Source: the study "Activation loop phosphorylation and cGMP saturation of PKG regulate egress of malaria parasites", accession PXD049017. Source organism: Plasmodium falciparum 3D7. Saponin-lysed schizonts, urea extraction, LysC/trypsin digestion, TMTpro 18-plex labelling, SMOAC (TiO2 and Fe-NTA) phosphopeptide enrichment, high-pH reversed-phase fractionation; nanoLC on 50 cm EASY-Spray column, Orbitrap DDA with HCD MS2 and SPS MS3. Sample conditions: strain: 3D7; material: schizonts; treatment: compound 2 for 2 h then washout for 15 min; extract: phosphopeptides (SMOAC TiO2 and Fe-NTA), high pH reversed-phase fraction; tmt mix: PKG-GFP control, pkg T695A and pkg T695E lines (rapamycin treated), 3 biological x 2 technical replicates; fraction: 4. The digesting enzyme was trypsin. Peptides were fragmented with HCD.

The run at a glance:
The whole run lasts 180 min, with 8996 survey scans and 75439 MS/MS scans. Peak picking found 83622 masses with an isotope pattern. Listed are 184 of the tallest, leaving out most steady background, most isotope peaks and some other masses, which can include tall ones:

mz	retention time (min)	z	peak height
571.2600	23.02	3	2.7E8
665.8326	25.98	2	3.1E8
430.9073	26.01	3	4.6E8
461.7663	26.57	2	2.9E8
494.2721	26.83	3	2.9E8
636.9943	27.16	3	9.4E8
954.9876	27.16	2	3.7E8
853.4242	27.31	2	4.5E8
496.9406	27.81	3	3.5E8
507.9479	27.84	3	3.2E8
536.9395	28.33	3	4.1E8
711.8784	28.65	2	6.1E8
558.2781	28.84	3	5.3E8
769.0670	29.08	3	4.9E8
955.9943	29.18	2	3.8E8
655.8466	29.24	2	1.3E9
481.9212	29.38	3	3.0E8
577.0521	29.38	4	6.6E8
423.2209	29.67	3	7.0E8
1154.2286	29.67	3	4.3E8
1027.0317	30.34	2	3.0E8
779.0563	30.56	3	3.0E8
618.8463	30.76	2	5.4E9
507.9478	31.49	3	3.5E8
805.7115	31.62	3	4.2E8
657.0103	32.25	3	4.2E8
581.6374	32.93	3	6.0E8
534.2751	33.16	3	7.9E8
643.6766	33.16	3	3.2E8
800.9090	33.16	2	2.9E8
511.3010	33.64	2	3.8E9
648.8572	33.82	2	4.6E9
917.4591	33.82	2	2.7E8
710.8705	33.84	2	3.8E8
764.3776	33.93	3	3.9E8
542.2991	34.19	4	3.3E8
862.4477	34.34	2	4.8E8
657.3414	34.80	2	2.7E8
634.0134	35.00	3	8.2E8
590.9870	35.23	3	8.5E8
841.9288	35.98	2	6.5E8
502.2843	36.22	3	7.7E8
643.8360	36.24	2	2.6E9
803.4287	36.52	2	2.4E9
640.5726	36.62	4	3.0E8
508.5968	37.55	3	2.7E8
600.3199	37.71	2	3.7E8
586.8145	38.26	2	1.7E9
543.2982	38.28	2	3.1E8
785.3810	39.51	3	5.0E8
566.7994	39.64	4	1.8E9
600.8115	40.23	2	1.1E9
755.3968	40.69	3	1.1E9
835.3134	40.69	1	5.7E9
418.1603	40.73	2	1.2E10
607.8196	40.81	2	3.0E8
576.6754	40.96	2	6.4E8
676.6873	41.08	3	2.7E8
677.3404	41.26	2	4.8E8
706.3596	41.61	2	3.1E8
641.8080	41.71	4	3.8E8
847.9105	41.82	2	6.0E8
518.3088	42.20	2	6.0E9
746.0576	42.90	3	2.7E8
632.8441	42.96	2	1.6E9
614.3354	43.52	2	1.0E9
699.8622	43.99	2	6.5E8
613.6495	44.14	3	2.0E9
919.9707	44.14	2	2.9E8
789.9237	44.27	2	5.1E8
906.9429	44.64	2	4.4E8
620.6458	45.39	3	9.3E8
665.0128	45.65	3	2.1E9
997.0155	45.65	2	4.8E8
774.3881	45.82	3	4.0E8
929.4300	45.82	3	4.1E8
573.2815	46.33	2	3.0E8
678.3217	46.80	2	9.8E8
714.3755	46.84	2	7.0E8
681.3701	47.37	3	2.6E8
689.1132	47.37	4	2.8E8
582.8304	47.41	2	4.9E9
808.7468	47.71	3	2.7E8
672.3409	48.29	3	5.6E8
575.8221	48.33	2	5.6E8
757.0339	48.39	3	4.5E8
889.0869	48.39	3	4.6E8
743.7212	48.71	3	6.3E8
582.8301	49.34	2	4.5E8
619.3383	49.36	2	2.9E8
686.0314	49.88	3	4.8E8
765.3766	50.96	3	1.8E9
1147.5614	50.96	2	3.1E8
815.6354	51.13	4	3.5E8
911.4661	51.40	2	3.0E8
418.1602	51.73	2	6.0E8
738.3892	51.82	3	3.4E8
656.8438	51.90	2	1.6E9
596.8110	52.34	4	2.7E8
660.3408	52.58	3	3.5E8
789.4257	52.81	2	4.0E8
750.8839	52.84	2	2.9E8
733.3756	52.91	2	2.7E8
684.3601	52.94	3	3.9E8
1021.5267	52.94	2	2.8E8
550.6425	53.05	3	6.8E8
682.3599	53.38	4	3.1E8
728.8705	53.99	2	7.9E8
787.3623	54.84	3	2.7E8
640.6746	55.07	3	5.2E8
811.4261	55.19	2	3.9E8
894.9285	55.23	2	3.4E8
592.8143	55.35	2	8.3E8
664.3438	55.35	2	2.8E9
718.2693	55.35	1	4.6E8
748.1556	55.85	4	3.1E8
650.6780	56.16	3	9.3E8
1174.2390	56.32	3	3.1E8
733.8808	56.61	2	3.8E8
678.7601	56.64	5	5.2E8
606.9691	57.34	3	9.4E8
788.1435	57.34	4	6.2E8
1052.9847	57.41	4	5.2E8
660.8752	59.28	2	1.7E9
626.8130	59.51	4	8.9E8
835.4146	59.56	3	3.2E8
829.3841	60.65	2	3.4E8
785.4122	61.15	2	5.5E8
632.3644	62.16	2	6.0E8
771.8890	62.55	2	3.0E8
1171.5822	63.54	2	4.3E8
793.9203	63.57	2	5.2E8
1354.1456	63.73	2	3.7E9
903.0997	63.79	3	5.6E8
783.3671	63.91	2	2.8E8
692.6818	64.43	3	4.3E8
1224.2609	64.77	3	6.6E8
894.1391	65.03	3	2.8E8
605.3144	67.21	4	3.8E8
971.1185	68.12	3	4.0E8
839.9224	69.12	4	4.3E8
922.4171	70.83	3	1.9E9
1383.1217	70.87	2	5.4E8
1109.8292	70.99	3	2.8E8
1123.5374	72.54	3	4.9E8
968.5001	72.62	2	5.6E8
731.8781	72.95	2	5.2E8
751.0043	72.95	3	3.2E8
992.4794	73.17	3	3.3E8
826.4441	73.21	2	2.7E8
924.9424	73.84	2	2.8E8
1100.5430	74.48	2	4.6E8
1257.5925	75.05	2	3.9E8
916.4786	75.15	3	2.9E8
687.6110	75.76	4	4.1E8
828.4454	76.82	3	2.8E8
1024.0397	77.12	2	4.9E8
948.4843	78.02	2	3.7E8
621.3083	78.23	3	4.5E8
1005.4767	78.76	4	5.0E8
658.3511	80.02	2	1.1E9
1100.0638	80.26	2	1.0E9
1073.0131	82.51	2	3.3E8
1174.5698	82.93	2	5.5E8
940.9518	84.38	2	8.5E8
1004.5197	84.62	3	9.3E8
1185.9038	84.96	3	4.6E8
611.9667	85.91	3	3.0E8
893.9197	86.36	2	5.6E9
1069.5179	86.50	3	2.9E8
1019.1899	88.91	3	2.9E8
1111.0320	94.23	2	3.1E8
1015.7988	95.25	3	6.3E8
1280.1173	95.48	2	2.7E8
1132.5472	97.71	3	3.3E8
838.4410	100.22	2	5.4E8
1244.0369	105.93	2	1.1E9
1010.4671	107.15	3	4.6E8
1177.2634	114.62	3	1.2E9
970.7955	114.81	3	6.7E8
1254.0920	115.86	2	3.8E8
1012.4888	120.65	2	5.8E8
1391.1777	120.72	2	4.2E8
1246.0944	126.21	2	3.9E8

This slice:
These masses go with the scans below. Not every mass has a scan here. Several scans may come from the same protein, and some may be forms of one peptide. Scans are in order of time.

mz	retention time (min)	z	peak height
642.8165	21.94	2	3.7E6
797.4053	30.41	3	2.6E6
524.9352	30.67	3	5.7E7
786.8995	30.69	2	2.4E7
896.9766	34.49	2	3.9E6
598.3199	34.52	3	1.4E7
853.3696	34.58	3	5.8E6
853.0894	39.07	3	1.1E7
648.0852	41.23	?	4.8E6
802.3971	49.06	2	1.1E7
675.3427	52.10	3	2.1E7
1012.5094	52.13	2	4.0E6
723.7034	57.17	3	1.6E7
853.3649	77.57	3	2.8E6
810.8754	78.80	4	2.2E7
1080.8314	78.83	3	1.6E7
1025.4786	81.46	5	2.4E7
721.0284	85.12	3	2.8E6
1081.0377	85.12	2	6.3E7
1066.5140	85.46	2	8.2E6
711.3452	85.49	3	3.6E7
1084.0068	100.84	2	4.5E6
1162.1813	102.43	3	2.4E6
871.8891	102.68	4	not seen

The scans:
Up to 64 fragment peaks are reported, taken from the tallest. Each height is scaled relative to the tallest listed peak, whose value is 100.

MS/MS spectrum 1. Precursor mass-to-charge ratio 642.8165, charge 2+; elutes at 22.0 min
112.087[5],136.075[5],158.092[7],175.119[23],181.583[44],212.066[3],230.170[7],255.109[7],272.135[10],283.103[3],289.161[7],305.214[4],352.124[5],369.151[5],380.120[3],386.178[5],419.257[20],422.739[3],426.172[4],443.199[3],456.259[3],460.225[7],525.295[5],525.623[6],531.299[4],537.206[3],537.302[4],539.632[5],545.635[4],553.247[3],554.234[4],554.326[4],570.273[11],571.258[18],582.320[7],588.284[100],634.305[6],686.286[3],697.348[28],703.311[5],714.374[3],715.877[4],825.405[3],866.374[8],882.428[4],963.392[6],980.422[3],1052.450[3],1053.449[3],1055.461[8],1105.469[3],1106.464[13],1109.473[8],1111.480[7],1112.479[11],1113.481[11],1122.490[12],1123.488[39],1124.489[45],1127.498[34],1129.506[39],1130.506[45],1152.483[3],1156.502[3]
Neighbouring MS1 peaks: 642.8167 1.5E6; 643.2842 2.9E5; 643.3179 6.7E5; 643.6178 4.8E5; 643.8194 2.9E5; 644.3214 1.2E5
ID: (tmtpro)-NYDQGNNR
P(correct): 99%
Also possible: none in contention
Peaks accounted for: 175.119 [y1], 289.161 [y2], 460.225 [y4], 588.284 [y5], 703.311 [y6], 866.374 [y7], 419.257 [b1], 582.320 [b2], 697.348 [b3], 825.405 [b4], 882.428 [b5], 158.092 [y1-NH3], 272.135 [y2-NH3], 386.178 [y3-NH3], 443.199 [y4-NH3], 571.258 [y5-NH3], 686.286 [y6-NH3], 554.326 [a2], 634.305 [prec-NH3++], 112.087 [Imm-R-NH3], 136.075 [Imm-Y], 305.214 [cleaved tag]

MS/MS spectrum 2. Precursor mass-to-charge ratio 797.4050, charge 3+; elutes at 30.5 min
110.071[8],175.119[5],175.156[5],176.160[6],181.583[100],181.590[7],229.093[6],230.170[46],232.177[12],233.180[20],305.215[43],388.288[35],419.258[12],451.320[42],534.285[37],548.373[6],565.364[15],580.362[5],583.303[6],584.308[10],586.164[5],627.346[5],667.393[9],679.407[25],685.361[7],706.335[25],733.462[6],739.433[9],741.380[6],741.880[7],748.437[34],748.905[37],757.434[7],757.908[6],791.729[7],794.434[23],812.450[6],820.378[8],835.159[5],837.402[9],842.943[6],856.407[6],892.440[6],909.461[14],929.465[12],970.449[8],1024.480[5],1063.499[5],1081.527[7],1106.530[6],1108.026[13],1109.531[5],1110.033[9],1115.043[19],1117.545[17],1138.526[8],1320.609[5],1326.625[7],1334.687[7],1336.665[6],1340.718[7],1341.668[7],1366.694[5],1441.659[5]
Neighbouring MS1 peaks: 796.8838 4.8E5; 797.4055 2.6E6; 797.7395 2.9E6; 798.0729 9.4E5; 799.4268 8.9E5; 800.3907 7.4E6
ID: (tmtpro)-NDGDNK(tmtpro)NDDDNNK(tmtpro)
P(correct): 99%
Also possible: none in contention
Peaks accounted for: 451.320 [y1], 565.364 [y2], 679.407 [y3], 794.434 [y4], 909.461 [y5], 1024.480 [y6], 1138.526 [y7], 842.943 [y9++], 419.258 [b1], 534.285 [b2], 706.335 [b4], 820.378 [b5], 741.380 [b8++], 856.407 [b10++], 970.449 [b12++], 892.440 [y5-NH3], 791.729 [prec-NH3+++], 305.215 [cleaved tag], 741.880 [b8++ 13C]

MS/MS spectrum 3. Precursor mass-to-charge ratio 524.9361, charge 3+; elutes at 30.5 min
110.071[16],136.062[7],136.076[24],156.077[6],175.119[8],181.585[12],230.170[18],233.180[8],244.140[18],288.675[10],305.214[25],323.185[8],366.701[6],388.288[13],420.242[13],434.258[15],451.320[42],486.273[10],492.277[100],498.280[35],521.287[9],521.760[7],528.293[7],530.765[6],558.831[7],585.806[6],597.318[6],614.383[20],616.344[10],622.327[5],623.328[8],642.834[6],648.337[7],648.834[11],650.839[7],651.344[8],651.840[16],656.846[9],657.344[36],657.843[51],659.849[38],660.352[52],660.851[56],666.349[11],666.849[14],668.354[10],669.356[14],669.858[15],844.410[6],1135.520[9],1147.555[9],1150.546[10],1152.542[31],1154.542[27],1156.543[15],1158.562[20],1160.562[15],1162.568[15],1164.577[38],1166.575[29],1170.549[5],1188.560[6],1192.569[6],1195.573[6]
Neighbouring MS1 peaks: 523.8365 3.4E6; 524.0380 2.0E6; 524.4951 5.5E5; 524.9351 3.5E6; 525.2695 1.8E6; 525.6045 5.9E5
ID: (tmtpro)-DRS(ph)SEYK(tmtpro)
P(correct): 90%
Also possible: (tmtpro)-DRSS(ph)EYK(tmtpro) (10%)
These differ only in where the modification sits.
Peaks accounted for under the best match: 451.320 [y1], 614.383 [y2], 420.242 [b1], 288.675 [b2++], 528.293 [y6-H3PO4++], 323.185 [b3-H3PO4++], 366.701 [b4-H3PO4++], 492.277 [prec-H3PO4+++], 136.076 [Imm-Y], 305.214 [cleaved tag]

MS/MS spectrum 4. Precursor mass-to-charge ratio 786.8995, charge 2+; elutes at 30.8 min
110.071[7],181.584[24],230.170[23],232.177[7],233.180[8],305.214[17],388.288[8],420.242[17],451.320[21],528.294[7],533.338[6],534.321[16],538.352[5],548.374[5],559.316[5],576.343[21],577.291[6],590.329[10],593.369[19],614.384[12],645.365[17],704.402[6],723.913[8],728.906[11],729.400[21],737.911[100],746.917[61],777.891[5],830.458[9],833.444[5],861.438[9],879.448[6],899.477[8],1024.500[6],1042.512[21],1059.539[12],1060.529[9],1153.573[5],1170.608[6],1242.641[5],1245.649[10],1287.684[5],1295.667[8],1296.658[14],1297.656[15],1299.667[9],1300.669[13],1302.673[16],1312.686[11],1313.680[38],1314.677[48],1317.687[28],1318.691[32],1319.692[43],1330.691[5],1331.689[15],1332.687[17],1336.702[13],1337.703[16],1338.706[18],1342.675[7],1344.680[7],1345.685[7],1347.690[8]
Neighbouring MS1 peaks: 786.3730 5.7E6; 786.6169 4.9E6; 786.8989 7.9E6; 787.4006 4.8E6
The same neutral mass as scan 3, in a different charge state and at about the same time. Recurring here: scan 3's b1, y1 and y2.
ID: (tmtpro)-DRS(ph)SEYK(tmtpro)
P(correct): 98%
Also possible: none in contention
Peaks accounted for: 451.320 [y1], 614.384 [y2], 830.458 [y4], 420.242 [b1], 576.343 [b2], 899.477 [y5-H3PO4], 528.294 [y6-H3PO4++], 559.316 [b2-NH3], 645.365 [b3-H3PO4], 861.438 [b5-H3PO4], 1024.500 [b6-H3PO4], 737.911 [prec-H3PO4++], 777.891 [prec-H2O++], 305.214 [cleaved tag]

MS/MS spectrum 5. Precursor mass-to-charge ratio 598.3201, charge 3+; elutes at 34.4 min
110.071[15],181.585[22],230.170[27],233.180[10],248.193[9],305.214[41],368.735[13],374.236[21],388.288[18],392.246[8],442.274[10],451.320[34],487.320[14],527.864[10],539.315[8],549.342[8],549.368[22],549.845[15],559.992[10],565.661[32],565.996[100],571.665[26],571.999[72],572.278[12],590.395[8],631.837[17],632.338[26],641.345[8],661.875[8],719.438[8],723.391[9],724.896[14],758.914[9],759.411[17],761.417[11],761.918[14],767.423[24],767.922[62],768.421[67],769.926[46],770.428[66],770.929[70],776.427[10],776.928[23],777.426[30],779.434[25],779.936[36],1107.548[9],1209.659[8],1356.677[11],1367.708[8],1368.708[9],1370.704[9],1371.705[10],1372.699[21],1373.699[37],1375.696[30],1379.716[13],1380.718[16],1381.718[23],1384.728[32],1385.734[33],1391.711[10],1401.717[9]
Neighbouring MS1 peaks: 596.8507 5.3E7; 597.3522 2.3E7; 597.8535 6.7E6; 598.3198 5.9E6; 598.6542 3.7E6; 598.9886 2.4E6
ID: (tmtpro)-SIT(ph)NQEERK(tmtpro)
P(correct): 65%
Also possible: (tmtpro)-S(ph)ITNQEERK(tmtpro) (20%)
These differ only in where the modification sits.
Peaks accounted for under the best match: 451.320 [y1], 368.735 [y3++], 1401.717 [y8], 392.246 [b1], 590.395 [y2-NH3], 719.438 [y3-NH3], 487.320 [b2-H2O], 565.661 [prec-H3PO4+++], 305.214 [cleaved tag]

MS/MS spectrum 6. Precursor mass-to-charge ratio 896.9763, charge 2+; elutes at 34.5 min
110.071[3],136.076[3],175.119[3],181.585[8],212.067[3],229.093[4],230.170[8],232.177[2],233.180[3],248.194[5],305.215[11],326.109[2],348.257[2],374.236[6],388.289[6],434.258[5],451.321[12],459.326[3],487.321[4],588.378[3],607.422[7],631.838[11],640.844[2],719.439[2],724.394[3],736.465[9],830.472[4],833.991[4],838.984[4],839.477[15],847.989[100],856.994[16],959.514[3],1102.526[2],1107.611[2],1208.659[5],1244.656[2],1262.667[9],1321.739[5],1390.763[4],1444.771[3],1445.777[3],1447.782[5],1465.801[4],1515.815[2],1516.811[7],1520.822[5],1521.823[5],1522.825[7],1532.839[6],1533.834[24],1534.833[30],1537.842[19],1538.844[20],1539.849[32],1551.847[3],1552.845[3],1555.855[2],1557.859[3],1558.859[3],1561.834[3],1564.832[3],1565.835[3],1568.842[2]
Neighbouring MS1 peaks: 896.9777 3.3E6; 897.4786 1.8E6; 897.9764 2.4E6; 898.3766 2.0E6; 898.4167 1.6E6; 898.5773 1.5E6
ID: (tmtpro)-S(ph)ITNQEERK(tmtpro)
P(correct): 99%
Also possible: none in contention
Peaks accounted for: 451.321 [y1], 607.422 [y2], 736.465 [y3], 1107.611 [y6], 1208.659 [y7], 1321.739 [y8], 719.439 [y3-NH3], 487.321 [b2-H3PO4], 830.472 [b5-H3PO4], 959.514 [b6-H3PO4], 1244.656 [b8-H3PO4], 847.989 [prec-H3PO4++], 305.215 [cleaved tag]

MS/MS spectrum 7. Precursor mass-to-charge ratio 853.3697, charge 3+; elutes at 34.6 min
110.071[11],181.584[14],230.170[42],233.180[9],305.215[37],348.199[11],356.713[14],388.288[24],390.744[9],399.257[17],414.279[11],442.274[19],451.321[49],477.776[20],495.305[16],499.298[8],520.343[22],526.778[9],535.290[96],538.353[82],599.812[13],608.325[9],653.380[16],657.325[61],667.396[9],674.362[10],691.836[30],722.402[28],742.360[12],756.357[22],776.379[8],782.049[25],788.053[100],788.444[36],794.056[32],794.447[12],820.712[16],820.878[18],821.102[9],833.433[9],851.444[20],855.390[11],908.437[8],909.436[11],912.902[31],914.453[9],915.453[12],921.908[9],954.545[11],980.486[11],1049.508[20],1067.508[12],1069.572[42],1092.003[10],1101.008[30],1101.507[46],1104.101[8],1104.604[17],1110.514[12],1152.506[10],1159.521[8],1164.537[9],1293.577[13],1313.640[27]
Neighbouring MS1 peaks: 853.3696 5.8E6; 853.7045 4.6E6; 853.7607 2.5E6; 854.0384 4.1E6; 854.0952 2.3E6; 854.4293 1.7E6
ID: (tmtpro)-HRNIEDEDS(ph)EES(ph)DSK(tmtpro)
P(correct): 98%
Also possible: none in contention
Peaks accounted for: 451.321 [y1], 538.353 [y2], 653.380 [y3], 442.274 [b1], 356.713 [b3++], 954.545 [b5], 477.776 [b5++], 1069.572 [b6], 535.290 [b6++], 599.812 [b7++], 1313.640 [b8], 657.325 [b8++], 520.343 [y2-H2O], 722.402 [y4-H3PO4], 851.444 [y5-H3PO4], 980.486 [y6-H3PO4], 348.199 [b3-NH3++], 526.778 [b6-NH3++], 691.836 [b9-H3PO4++], 756.357 [b10-H3PO4++], 820.878 [b11-H3PO4++], 414.279 [a1], 820.712 [prec-H3PO4+++], 110.071 [Imm-H], 305.215 [cleaved tag]

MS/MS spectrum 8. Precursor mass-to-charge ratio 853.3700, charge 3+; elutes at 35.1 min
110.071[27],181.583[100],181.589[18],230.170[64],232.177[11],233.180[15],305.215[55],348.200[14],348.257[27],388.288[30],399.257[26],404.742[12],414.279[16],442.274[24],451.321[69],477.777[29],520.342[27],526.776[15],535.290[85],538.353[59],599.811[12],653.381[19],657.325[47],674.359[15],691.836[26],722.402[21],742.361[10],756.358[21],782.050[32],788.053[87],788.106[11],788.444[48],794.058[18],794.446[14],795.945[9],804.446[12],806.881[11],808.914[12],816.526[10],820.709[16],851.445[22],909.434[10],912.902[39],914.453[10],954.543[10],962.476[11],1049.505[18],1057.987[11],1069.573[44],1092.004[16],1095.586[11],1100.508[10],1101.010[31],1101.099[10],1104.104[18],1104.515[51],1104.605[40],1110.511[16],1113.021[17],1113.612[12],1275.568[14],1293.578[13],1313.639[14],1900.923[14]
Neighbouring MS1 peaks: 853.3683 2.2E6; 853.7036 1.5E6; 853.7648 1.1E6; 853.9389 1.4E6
The same precursor as scan 7. The peaks in common include that scan's b6, b6++, b7++, b8, b8++, y1, y2 and y3.
ID: (tmtpro)-HRNIEDEDS(ph)EES(ph)DSK(tmtpro)
P(correct): 99%
Also possible: none in contention
Peaks accounted for: 451.321 [y1], 538.353 [y2], 653.381 [y3], 442.274 [b1], 954.543 [b5], 477.777 [b5++], 1069.573 [b6], 535.290 [b6++], 599.811 [b7++], 1313.639 [b8], 657.325 [b8++], 520.342 [y2-H2O], 722.402 [y4-H3PO4], 851.445 [y5-H3PO4], 348.200 [b3-NH3++], 404.742 [b4-NH3++], 526.776 [b6-NH3++], 691.836 [b9-H3PO4++], 756.358 [b10-H3PO4++], 414.279 [a1], 820.709 [prec-H3PO4+++], 110.071 [Imm-H], 305.215 [cleaved tag]

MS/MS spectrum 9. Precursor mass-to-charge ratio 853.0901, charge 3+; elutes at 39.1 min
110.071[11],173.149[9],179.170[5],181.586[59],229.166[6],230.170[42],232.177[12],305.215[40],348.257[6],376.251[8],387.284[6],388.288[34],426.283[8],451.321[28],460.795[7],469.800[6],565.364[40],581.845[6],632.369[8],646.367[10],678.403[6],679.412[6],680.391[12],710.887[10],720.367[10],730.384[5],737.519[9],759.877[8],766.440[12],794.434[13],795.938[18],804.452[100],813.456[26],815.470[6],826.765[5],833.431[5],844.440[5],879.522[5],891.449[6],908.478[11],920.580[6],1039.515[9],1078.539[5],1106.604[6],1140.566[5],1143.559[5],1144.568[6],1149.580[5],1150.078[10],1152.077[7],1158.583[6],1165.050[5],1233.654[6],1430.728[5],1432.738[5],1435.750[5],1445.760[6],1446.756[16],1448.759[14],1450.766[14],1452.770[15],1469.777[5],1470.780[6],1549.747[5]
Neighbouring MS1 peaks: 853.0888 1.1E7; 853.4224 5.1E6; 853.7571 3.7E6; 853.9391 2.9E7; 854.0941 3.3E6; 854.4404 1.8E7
ID: (tmtpro)-K(tmtpro)NS(ph)QNEEMNNDNK(tmtpro)
P(correct): 99%
Also possible: none in contention
Peaks accounted for: 451.321 [y1], 565.364 [y2], 680.391 [y3], 794.434 [y4], 908.478 [y5], 1039.515 [y6], 737.519 [b1], 426.283 [b2++], 759.877 [b7++], 891.449 [y5-NH3], 920.580 [b3-H3PO4], 460.795 [b3-H3PO4++], 581.845 [b5-H3PO4++], 646.367 [b6-H3PO4++], 710.887 [b7-H3PO4++], 833.431 [b9-H3PO4++], 305.215 [cleaved tag]

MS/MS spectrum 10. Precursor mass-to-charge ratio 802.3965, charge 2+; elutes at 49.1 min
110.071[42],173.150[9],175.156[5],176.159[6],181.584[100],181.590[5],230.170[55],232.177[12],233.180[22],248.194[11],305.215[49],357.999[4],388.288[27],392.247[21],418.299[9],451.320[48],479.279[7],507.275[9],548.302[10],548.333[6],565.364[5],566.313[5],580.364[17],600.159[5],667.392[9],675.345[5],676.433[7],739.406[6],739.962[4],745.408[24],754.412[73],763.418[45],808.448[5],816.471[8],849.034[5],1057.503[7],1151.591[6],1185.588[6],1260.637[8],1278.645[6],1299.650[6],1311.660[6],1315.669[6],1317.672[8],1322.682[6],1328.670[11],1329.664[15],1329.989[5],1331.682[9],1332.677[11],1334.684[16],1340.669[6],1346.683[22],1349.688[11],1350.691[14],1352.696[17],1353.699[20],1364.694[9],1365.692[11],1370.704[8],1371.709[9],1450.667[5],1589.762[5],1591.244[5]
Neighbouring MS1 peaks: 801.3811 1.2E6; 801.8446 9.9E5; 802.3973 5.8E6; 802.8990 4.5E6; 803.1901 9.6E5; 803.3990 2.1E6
ID: (tmtpro)-SSSGS(ph)FSEK(tmtpro)
P(correct): 70%
Also possible: (tmtpro)-SSS(ph)GSFSEK(tmtpro) (15%)
These differ only in where the modification sits.
Peaks accounted for under the best match: 451.320 [y1], 580.364 [y2], 667.392 [y3], 392.247 [b1], 479.279 [b2], 566.313 [b3], 548.302 [b3-H2O], 305.215 [cleaved tag]

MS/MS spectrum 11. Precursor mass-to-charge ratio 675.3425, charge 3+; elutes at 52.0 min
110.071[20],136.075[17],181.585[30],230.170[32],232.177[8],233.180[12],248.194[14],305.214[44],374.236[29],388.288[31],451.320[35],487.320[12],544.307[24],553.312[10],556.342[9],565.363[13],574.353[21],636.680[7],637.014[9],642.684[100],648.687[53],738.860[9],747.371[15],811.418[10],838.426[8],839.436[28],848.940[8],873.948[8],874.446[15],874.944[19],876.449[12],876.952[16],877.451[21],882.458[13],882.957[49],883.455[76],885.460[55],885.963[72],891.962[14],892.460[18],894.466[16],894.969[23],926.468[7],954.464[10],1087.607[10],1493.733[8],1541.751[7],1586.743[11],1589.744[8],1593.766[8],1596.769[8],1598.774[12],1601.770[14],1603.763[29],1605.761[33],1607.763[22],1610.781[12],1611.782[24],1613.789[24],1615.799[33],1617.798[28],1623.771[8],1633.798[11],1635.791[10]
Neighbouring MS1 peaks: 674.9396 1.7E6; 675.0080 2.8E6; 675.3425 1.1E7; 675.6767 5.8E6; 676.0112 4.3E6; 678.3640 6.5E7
ID: (tmtpro)-S(ph)LSIREDC(cam)NNK(tmtpro)
P(correct): 90%
Also possible: (tmtpro)-SLS(ph)IREDC(cam)NNK(tmtpro) (5%)
These differ only in where the modification sits.
Peaks accounted for under the best match: 451.320 [y1], 565.363 [y2], 839.436 [y4], 954.464 [y5], 487.320 [b2-H3PO4], 574.353 [b3-H3PO4], 1087.607 [b7-H3PO4], 544.307 [b7-H3PO4++], 642.684 [prec-H3PO4+++], 305.214 [cleaved tag]

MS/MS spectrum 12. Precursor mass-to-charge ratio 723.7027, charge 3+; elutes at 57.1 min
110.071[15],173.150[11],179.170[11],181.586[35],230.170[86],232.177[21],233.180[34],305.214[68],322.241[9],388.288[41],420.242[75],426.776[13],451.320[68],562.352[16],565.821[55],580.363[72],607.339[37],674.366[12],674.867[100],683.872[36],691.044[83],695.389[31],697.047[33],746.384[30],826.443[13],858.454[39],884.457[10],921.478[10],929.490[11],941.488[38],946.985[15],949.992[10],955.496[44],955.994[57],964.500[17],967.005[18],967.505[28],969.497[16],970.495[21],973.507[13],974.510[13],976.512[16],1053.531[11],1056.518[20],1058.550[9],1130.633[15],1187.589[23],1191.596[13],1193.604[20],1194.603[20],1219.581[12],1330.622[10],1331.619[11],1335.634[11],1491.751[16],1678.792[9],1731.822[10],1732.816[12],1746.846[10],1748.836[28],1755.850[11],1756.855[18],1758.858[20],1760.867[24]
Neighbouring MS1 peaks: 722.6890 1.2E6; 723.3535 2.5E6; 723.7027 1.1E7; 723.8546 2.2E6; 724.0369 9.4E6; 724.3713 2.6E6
ID: (tmtpro)-DK(tmtpro)YDT(ph)YDEK(tmtpro)
P(correct): 99%
Also possible: none in contention
Peaks accounted for: 451.320 [y1], 580.363 [y2], 695.389 [y3], 858.454 [y4], 420.242 [b1], 426.776 [b2++], 1130.633 [b4], 565.821 [b4++], 562.352 [y2-H2O], 941.488 [y5-H3PO4], 1056.518 [y6-H3PO4], 1219.581 [y7-H3PO4], 826.443 [y8-H3PO4++], 607.339 [b5-H3PO4++], 1491.751 [b7-H3PO4], 746.384 [b7-H3PO4++], 691.044 [prec-H3PO4+++], 305.214 [cleaved tag]

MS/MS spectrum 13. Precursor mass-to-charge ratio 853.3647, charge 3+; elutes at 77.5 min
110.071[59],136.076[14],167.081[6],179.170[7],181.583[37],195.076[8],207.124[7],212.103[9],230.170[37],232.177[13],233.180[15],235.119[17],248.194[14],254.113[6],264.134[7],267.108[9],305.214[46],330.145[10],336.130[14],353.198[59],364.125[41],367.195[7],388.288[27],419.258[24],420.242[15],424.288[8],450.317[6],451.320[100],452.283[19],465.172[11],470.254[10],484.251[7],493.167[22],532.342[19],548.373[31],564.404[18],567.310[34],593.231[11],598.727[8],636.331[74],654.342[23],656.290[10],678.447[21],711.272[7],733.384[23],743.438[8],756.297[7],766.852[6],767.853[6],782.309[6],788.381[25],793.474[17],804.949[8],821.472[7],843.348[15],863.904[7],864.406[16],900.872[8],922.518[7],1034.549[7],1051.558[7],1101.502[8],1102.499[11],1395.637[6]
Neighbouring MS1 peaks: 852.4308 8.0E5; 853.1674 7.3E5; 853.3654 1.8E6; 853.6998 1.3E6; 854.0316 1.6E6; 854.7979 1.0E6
ID: (tmtpro)-FDS(ph)PPHS(ph)C(cam)DEEDNIK(tmtpro)
P(correct): 99%
Also possible: none in contention
Peaks accounted for: 451.320 [y1], 564.404 [y2], 678.447 [y3], 793.474 [y4], 922.518 [y5], 1051.558 [y6], 452.283 [b1], 567.310 [b2], 1395.637 [y9-H3PO4], 766.852 [y10-H3PO4++], 863.904 [y12-H3PO4++], 636.331 [b3-H3PO4], 733.384 [b4-H3PO4], 484.251 [b6-H3PO4++], 424.288 [a1], 110.071 [Imm-H], 305.214 [cleaved tag]

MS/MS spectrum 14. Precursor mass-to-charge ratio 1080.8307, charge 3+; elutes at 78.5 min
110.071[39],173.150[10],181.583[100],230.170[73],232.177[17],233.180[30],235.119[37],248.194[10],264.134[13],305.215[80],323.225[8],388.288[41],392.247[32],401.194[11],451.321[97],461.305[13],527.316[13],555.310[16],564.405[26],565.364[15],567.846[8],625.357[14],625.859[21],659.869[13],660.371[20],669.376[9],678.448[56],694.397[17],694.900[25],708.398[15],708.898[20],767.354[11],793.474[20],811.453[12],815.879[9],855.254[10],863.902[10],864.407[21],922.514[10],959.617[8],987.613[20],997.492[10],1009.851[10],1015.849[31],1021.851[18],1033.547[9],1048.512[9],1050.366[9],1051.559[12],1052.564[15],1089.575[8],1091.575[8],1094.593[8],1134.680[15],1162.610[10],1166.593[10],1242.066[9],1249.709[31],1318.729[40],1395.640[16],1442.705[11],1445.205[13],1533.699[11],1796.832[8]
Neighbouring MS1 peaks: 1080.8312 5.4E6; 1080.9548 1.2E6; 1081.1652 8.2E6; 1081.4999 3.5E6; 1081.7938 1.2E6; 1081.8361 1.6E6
Against scan 13, this peptide measures about 682.40 Da heavier. Shared peaks include scan 13's y1, y2, y3, y4, y5 and y6. Moved by the same mass: that scan's b1 to 1134.680 (b4 here), b2 to 1249.709 (b5 here).
ID: (tmtpro)-SYK(tmtpro)FDS(ph)PPHS(ph)C(cam)DEEDNIK(tmtpro)
P(correct): 99%
Also possible: none in contention
Peaks accounted for: 451.321 [y1], 564.405 [y2], 678.448 [y3], 793.474 [y4], 922.514 [y5], 1051.559 [y6], 1166.593 [y7], 392.247 [b1], 555.310 [b2], 987.613 [b3], 1134.680 [b4], 567.846 [b4++], 1249.709 [b5], 625.357 [b5++], 1033.547 [y6-H2O], 1395.640 [y9-H3PO4], 863.902 [y12-H3PO4++], 1318.729 [b6-H3PO4], 659.869 [b6-H3PO4++], 708.398 [b7-H3PO4++], 527.316 [a2], 959.617 [a3], 110.071 [Imm-H], 305.215 [cleaved tag], 625.859 [b5++ 13C], 660.371 [b6-H3PO4++ 13C], 708.898 [b7-H3PO4++ 13C], 1052.564 [y6 13C]

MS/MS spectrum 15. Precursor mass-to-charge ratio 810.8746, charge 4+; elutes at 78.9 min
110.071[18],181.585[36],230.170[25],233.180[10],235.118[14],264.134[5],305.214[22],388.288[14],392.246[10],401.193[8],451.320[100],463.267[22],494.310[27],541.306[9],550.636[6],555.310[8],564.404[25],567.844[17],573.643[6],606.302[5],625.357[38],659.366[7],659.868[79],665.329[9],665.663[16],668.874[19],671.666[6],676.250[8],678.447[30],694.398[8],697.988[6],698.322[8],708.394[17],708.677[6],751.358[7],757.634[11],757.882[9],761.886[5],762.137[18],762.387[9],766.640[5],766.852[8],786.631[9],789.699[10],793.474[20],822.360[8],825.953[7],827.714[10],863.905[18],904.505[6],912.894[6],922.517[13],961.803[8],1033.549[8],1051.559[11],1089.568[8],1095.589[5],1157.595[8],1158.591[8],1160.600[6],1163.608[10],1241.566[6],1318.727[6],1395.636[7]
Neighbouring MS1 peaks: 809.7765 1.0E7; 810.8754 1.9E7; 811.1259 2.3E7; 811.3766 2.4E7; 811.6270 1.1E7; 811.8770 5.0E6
Same neutral mass as scan 14, at another charge and at about the same time. Recurring here: scan 14's b4++, b5++, y1, y2, y3, y4, y5 and y6.
ID: (tmtpro)-SYK(tmtpro)FDS(ph)PPHS(ph)C(cam)DEEDNIK(tmtpro)
P(correct): 99%
Also possible: none in contention
Peaks accounted for: 451.320 [y1], 564.404 [y2], 678.447 [y3], 793.474 [y4], 922.517 [y5], 1051.559 [y6], 912.894 [y12++], 392.246 [b1], 555.310 [b2], 494.310 [b3++], 567.844 [b4++], 625.357 [b5++], 904.505 [y5-H2O], 1033.549 [y6-H2O], 1395.636 [y9-H3PO4], 698.322 [y9-H3PO4++], 766.852 [y10-H3PO4++], 863.905 [y12-H3PO4++], 1318.727 [b6-H3PO4], 659.868 [b6-H3PO4++], 708.394 [b7-H3PO4++], 235.118 [internal PH], 110.071 [Imm-H], 305.214 [cleaved tag]

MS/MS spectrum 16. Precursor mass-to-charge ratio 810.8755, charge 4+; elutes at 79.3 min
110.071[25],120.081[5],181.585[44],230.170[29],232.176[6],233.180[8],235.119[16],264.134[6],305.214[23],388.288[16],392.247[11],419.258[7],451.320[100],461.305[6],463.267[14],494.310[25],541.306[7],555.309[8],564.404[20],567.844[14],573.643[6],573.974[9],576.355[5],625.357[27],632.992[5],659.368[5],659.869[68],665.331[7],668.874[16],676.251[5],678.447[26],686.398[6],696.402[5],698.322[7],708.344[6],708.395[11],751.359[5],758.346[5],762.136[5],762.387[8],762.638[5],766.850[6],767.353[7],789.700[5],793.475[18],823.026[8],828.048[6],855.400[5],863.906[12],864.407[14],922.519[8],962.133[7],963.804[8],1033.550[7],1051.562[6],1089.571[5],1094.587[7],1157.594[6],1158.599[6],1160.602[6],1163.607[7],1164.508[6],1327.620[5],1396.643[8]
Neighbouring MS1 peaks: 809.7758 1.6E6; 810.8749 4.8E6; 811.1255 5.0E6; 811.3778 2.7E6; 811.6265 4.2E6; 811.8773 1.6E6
The same neutral mass as scan 14, in a different charge state. The peaks in common include scan 14's b4++, b5++, y1, y2, y3, y4, y5 and y6.
ID: (tmtpro)-SYK(tmtpro)FDS(ph)PPHS(ph)C(cam)DEEDNIK(tmtpro)
P(correct): 99%
Also possible: none in contention
Peaks accounted for: 451.320 [y1], 564.404 [y2], 678.447 [y3], 793.475 [y4], 922.519 [y5], 1051.562 [y6], 392.247 [b1], 555.309 [b2], 494.310 [b3++], 567.844 [b4++], 625.357 [b5++], 1033.550 [y6-H2O], 698.322 [y9-H3PO4++], 766.850 [y10-H3PO4++], 863.906 [y12-H3PO4++], 659.869 [b6-H3PO4++], 708.395 [b7-H3PO4++], 235.119 [internal PH], 110.071 [Imm-H], 120.081 [Imm-F], 305.214 [cleaved tag], 767.353 [y10-H3PO4++ 13C], 864.407 [y12-H3PO4++ 13C]

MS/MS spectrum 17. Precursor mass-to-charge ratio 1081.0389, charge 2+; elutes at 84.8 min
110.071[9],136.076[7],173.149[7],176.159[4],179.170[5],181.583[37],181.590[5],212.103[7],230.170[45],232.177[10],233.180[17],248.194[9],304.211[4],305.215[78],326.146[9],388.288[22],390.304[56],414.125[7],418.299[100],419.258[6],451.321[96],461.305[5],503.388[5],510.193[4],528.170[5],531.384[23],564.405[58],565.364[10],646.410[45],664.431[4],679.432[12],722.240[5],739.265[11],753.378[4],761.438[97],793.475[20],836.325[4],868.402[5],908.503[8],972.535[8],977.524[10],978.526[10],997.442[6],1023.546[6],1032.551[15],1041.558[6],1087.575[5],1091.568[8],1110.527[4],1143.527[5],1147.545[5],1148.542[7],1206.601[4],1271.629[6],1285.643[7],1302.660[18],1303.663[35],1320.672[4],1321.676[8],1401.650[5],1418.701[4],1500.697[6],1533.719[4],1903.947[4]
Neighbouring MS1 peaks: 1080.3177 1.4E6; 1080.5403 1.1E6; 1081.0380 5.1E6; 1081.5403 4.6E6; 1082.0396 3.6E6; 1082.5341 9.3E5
ID: (tmtpro)-IIDDPNNS(ph)DNDIK(tmtpro)
P(correct): 99%
Also possible: none in contention
Peaks accounted for: 451.321 [y1], 564.405 [y2], 679.432 [y3], 793.475 [y4], 908.503 [y5], 418.299 [b1], 531.384 [b2], 646.410 [b3], 761.438 [b4], 972.535 [b6], 977.524 [y6-H3PO4], 1091.568 [y7-H3PO4], 1302.660 [y9-H3PO4], 390.304 [a1], 503.388 [a2], 212.103 [internal PN], 326.146 [internal PNN], 305.215 [cleaved tag], 978.526 [y6-H3PO4 13C]

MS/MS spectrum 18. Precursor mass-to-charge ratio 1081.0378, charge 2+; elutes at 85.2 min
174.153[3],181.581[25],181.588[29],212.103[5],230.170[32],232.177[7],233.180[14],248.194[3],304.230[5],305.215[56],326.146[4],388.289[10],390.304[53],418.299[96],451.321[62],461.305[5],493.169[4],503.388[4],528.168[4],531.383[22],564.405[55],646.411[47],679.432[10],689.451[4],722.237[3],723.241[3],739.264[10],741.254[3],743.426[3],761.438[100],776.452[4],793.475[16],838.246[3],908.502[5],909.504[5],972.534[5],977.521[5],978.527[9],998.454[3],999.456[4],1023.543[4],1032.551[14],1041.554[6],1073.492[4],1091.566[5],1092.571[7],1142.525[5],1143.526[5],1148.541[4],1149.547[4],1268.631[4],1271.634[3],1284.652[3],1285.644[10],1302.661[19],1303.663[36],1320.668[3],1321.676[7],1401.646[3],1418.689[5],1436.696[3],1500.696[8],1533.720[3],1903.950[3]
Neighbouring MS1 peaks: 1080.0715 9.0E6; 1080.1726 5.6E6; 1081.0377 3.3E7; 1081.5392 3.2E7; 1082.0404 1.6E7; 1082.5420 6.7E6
Same precursor as scan 17 and at about the same time. The peaks in common include scan 17's b3, b4, b6, y1, y2, y3, y4 and y5.
ID: (tmtpro)-IIDDPNNS(ph)DNDIK(tmtpro)
P(correct): 99%
Also possible: none in contention
Peaks accounted for: 451.321 [y1], 564.405 [y2], 679.432 [y3], 793.475 [y4], 908.502 [y5], 418.299 [b1], 531.383 [b2], 646.411 [b3], 761.438 [b4], 972.534 [b6], 776.452 [y4-NH3], 977.521 [y6-H3PO4], 1091.566 [y7-H3PO4], 1302.661 [y9-H3PO4], 743.426 [b4-H2O], 390.304 [a1], 503.388 [a2], 212.103 [internal PN], 326.146 [internal PNN], 305.215 [cleaved tag], 909.504 [y5 13C], 1092.571 [y7-H3PO4 13C]

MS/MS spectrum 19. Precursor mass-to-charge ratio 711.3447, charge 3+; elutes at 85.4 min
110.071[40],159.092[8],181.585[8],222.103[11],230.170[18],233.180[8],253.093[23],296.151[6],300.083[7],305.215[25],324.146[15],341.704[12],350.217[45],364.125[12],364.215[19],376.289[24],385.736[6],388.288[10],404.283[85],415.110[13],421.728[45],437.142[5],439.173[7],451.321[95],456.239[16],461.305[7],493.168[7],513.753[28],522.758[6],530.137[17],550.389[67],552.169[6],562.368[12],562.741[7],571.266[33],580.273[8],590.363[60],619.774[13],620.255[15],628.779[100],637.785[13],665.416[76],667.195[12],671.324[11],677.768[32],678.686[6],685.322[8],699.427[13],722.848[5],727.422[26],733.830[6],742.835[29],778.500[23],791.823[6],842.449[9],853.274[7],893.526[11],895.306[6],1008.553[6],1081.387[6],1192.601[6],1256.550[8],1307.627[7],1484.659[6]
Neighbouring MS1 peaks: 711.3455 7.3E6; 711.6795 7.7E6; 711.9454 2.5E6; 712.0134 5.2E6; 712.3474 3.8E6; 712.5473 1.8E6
ID: (tmtpro)-VWHDS(ph)DDDIDVK(tmtpro)
P(correct): 99%
Also possible: none in contention
Peaks accounted for: 451.321 [y1], 550.389 [y2], 665.416 [y3], 778.500 [y4], 893.526 [y5], 1008.553 [y6], 404.283 [b1], 590.363 [b2], 727.422 [b3], 364.215 [b3++], 842.449 [b4], 421.728 [b4++], 562.741 [b6++], 620.255 [b7++], 677.768 [b8++], 791.823 [b10++], 1192.601 [y8-H3PO4], 1307.627 [y9-H3PO4], 722.848 [y10-H3PO4++], 456.239 [b5-H3PO4++], 513.753 [b6-H3PO4++], 571.266 [b7-H3PO4++], 1256.550 [b8-H3PO4], 628.779 [b8-H3PO4++], 685.322 [b9-H3PO4++], 1484.659 [b10-H3PO4], 742.835 [b10-H3PO4++], 376.289 [a1], 562.368 [a2], 699.427 [a3], 678.686 [prec-H3PO4+++], 253.093 [internal HD], 296.151 [internal WH-CO], 324.146 [internal WH], 439.173 [internal WHD], 110.071 [Imm-H], 159.092 [Imm-W], 305.215 [cleaved tag]

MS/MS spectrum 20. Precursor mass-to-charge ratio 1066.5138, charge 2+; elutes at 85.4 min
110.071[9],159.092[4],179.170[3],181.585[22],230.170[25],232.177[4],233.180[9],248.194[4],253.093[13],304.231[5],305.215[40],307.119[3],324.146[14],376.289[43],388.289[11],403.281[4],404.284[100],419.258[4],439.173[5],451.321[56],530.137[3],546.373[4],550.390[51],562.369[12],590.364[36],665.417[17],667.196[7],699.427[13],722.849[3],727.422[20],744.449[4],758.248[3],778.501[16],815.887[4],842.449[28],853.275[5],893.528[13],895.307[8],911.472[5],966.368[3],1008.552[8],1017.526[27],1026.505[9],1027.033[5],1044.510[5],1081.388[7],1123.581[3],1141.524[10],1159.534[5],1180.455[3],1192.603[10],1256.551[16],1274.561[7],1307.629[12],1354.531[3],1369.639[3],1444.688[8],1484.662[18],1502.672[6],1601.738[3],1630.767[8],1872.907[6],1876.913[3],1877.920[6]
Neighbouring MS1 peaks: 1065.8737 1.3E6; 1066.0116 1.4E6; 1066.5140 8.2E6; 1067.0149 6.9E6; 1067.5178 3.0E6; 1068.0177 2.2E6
Same neutral mass as scan 19, in a different charge state and at about the same time. Shared peaks include scan 19's b3, b4, y1, y2, y3, y4, y5 and y6.
ID: (tmtpro)-VWHDS(ph)DDDIDVK(tmtpro)
P(correct): 99%
Also possible: none in contention
Peaks accounted for: 451.321 [y1], 550.390 [y2], 665.417 [y3], 778.501 [y4], 893.528 [y5], 1008.552 [y6], 1123.581 [y7], 404.284 [b1], 590.364 [b2], 727.422 [b3], 842.449 [b4], 1354.531 [b8], 1192.603 [y8-H3PO4], 1307.629 [y9-H3PO4], 1444.688 [y10-H3PO4], 722.849 [y10-H3PO4++], 1630.767 [y11-H3PO4], 815.887 [y11-H3PO4++], 911.472 [b5-H3PO4], 1026.505 [b6-H3PO4], 1141.524 [b7-H3PO4], 1256.551 [b8-H3PO4], 1369.639 [b9-H3PO4], 1484.662 [b10-H3PO4], 376.289 [a1], 562.369 [a2], 699.427 [a3], 1017.526 [prec-H3PO4++], 253.093 [internal HD], 324.146 [internal WH], 439.173 [internal WHD], 110.071 [Imm-H], 159.092 [Imm-W], 305.215 [cleaved tag]

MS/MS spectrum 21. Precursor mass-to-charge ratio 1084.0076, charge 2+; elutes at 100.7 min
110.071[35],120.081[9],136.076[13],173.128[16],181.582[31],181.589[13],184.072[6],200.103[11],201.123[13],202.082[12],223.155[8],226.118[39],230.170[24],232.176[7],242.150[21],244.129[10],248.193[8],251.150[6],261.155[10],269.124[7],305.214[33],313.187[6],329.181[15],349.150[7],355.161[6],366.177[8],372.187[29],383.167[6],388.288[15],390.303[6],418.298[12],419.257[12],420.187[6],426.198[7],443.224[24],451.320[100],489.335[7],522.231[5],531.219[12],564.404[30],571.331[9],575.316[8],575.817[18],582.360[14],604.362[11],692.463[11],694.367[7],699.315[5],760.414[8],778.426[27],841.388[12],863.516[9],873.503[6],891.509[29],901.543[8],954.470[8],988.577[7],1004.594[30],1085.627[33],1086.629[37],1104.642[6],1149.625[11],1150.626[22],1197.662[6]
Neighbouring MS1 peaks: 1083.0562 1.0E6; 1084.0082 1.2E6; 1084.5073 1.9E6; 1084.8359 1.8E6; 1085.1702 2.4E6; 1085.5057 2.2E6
ID: unidentified

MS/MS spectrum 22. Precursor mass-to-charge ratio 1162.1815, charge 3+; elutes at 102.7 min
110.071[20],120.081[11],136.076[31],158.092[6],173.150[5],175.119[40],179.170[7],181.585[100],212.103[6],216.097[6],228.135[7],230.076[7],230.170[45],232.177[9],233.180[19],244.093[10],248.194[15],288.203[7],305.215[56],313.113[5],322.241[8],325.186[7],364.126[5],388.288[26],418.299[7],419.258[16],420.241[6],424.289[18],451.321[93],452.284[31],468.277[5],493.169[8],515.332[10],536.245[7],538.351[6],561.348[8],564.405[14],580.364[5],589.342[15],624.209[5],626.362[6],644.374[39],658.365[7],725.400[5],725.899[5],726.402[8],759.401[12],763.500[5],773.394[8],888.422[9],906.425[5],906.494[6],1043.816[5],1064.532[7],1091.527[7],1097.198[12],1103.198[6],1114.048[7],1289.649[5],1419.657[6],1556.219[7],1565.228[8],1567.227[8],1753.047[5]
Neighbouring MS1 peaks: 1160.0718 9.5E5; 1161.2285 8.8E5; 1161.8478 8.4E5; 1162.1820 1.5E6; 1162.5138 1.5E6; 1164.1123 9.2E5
ID: (tmtpro)-FHS(ph)DDS(ph)NEFNYVDEK(tmtpro)EDENLIR with an M+1 precursor
P(correct): 45%
Also possible: (tmtpro)-FHS(ph)DDSNEFNY(ph)VDEK(tmtpro)EDENLIR with an M+1 precursor (25%); (tmtpro)-FHSDDS(ph)NEFNY(ph)VDEK(tmtpro)EDENLIR with an M+1 precursor (25%)
These differ only in where the modification sits.
Peaks accounted for under the best match: 175.119 [y1], 288.203 [y2], 515.332 [y4], 644.374 [y5], 759.401 [y6], 725.400 [y9++], 452.284 [b1], 589.342 [b2], 158.092 [y1-NH3], 626.362 [y5-H2O], 658.365 [b3-H3PO4], 773.394 [b4-H3PO4], 888.422 [b5-H3PO4], 424.289 [a1], 561.348 [a2], 110.071 [Imm-H], 120.081 [Imm-F], 136.076 [Imm-Y], 305.215 [cleaved tag], 725.899 [y9++ 13C], 726.402 [y9++ 13C2]

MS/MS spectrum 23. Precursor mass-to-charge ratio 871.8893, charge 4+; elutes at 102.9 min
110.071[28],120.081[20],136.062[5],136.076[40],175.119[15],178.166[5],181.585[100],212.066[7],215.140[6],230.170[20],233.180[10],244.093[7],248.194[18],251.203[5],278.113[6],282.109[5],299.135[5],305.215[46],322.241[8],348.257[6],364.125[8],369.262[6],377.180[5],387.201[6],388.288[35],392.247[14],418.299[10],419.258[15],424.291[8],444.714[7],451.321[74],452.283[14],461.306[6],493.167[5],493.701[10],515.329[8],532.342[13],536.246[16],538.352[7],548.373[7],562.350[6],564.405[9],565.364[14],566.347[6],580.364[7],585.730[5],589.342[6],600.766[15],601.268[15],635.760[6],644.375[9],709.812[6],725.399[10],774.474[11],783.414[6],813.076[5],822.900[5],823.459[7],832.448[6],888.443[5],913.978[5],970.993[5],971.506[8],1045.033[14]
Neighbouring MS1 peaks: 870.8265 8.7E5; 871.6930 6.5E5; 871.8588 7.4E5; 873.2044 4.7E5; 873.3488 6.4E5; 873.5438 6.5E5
ID: (tmtpro)-FHS(ph)DDS(ph)NEFNYVDEK(tmtpro)EDENLIR with an M+1 precursor
P(correct): 85%
Also possible: (tmtpro)-FHS(ph)DDS(ph)N(deam)EFNYVDEK(tmtpro)EDENLIR (5%); (tmtpro)-FHS(ph)DDS(ph)NEFN(deam)YVDEK(tmtpro)EDENLIR (5%)
The extra dalton could be deamidation or an isotope peak.
Peaks accounted for under the best match: 175.119 [y1], 515.329 [y4], 644.375 [y5], 888.443 [y7], 725.399 [y9++], 832.448 [y11++], 913.978 [y12++], 970.993 [y13++], 452.283 [b1], 589.342 [b2], 493.701 [b5++], 387.201 [b4-H3PO4++], 444.714 [b5-H3PO4++], 424.291 [a1], 377.180 [internal NYV], 110.071 [Imm-H], 120.081 [Imm-F], 136.076 [Imm-Y], 305.215 [cleaved tag]

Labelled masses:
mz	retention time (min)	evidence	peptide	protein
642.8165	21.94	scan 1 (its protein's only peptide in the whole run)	(tmtpro)-NYDQGNNR	Arabinogalactan protein (A0A5K1K9A4) (rests on one peptide)
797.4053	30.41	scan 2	(tmtpro)-NDGDNK(tmtpro)NDDDNNK(tmtpro)	RNA-binding protein, putative (Q8IBU0)
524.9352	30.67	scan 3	(tmtpro)-DRS(ph)SEYK(tmtpro) (site uncertain)	RNA-binding protein, putative (Q8IBU0)
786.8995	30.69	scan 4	(tmtpro)-DRS(ph)SEYK(tmtpro)	RNA-binding protein, putative (Q8IBU0)
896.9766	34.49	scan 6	(tmtpro)-S(ph)ITNQEERK(tmtpro)	non-specific serine/threonine protein kinase (Q8IFM1)
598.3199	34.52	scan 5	(tmtpro)-SIT(ph)NQEERK(tmtpro) (site uncertain)	non-specific serine/threonine protein kinase (Q8IFM1)
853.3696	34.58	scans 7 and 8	(tmtpro)-HRNIEDEDS(ph)EES(ph)DSK(tmtpro)	RNA-binding protein, putative (Q8IBU0)
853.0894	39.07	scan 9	(tmtpro)-K(tmtpro)NS(ph)QNEEMNNDNK(tmtpro)	RNA-binding protein, putative (Q8IBU0)
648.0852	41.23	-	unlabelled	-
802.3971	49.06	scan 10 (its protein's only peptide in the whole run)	(tmtpro)-SSSGS(ph)FSEK(tmtpro) (site uncertain)	Phosphatase 2A regulatory subunit-related protein, putative (Q8IDD8) (rests on one peptide)
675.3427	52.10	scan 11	(tmtpro)-S(ph)LSIREDC(cam)NNK(tmtpro) (site uncertain)	non-specific serine/threonine protein kinase (Q8IFM1)
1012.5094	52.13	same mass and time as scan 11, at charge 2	(tmtpro)-S(ph)LSIREDC(cam)NNK(tmtpro) (site uncertain)	non-specific serine/threonine protein kinase (Q8IFM1)
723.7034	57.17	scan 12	(tmtpro)-DK(tmtpro)YDT(ph)YDEK(tmtpro)	non-specific serine/threonine protein kinase (Q8IFM1)
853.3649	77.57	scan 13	(tmtpro)-FDS(ph)PPHS(ph)C(cam)DEEDNIK(tmtpro)	RNA-binding protein, putative (Q8IBU0)
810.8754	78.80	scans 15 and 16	(tmtpro)-SYK(tmtpro)FDS(ph)PPHS(ph)C(cam)DEEDNIK(tmtpro)	RNA-binding protein, putative (Q8IBU0)
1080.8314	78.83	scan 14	(tmtpro)-SYK(tmtpro)FDS(ph)PPHS(ph)C(cam)DEEDNIK(tmtpro)	RNA-binding protein, putative (Q8IBU0)
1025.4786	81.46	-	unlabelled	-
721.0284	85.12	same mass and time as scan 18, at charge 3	(tmtpro)-IIDDPNNS(ph)DNDIK(tmtpro)	RNA-binding protein, putative (Q8IBU0)
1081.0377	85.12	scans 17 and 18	(tmtpro)-IIDDPNNS(ph)DNDIK(tmtpro)	RNA-binding protein, putative (Q8IBU0)
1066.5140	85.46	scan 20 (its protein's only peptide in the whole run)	(tmtpro)-VWHDS(ph)DDDIDVK(tmtpro)	WD repeat-containing protein, putative (Q8I5H3) (rests on one peptide)
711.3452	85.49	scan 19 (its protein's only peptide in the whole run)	(tmtpro)-VWHDS(ph)DDDIDVK(tmtpro)	WD repeat-containing protein, putative (Q8I5H3) (rests on one peptide)
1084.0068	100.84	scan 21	unlabelled	-
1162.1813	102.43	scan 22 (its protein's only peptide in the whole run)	(tmtpro)-FHS(ph)DDS(ph)NEFNYVDEK(tmtpro)EDENLIR with an M+1 precursor (site uncertain)	WD repeat-containing protein, putative (Q8I5H3) (rests on one peptide)
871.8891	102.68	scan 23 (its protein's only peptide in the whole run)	(tmtpro)-FHS(ph)DDS(ph)NEFNYVDEK(tmtpro)EDENLIR with an M+1 precursor	WD repeat-containing protein, putative (Q8I5H3) (rests on one peptide)

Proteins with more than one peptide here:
- Scans 2, 3, 4, 7, 8, 9, 13, 14, 15, 16, 17 and 18: 7 peptides of RNA-binding protein, putative (PF3D7_0716000, Q8IBU0). These scans cover residues 88-100, 128-140, 249-255, 379-393, 482-499 and 969-981 of its 1125 residues.
- Scans 5, 6, 11 and 12: 3 peptides of non-specific serine/threonine protein kinase (PF3D7_0424500, Q8IFM1). These scans cover residues 77-85, 163-173 and 523-531 of its 622 residues.
- Scans 19, 20, 22 and 23: 2 peptides of WD repeat-containing protein, putative (PF3D7_1224400, Q8I5H3). These scans cover residues 166-177 and 193-214 of its 595 residues.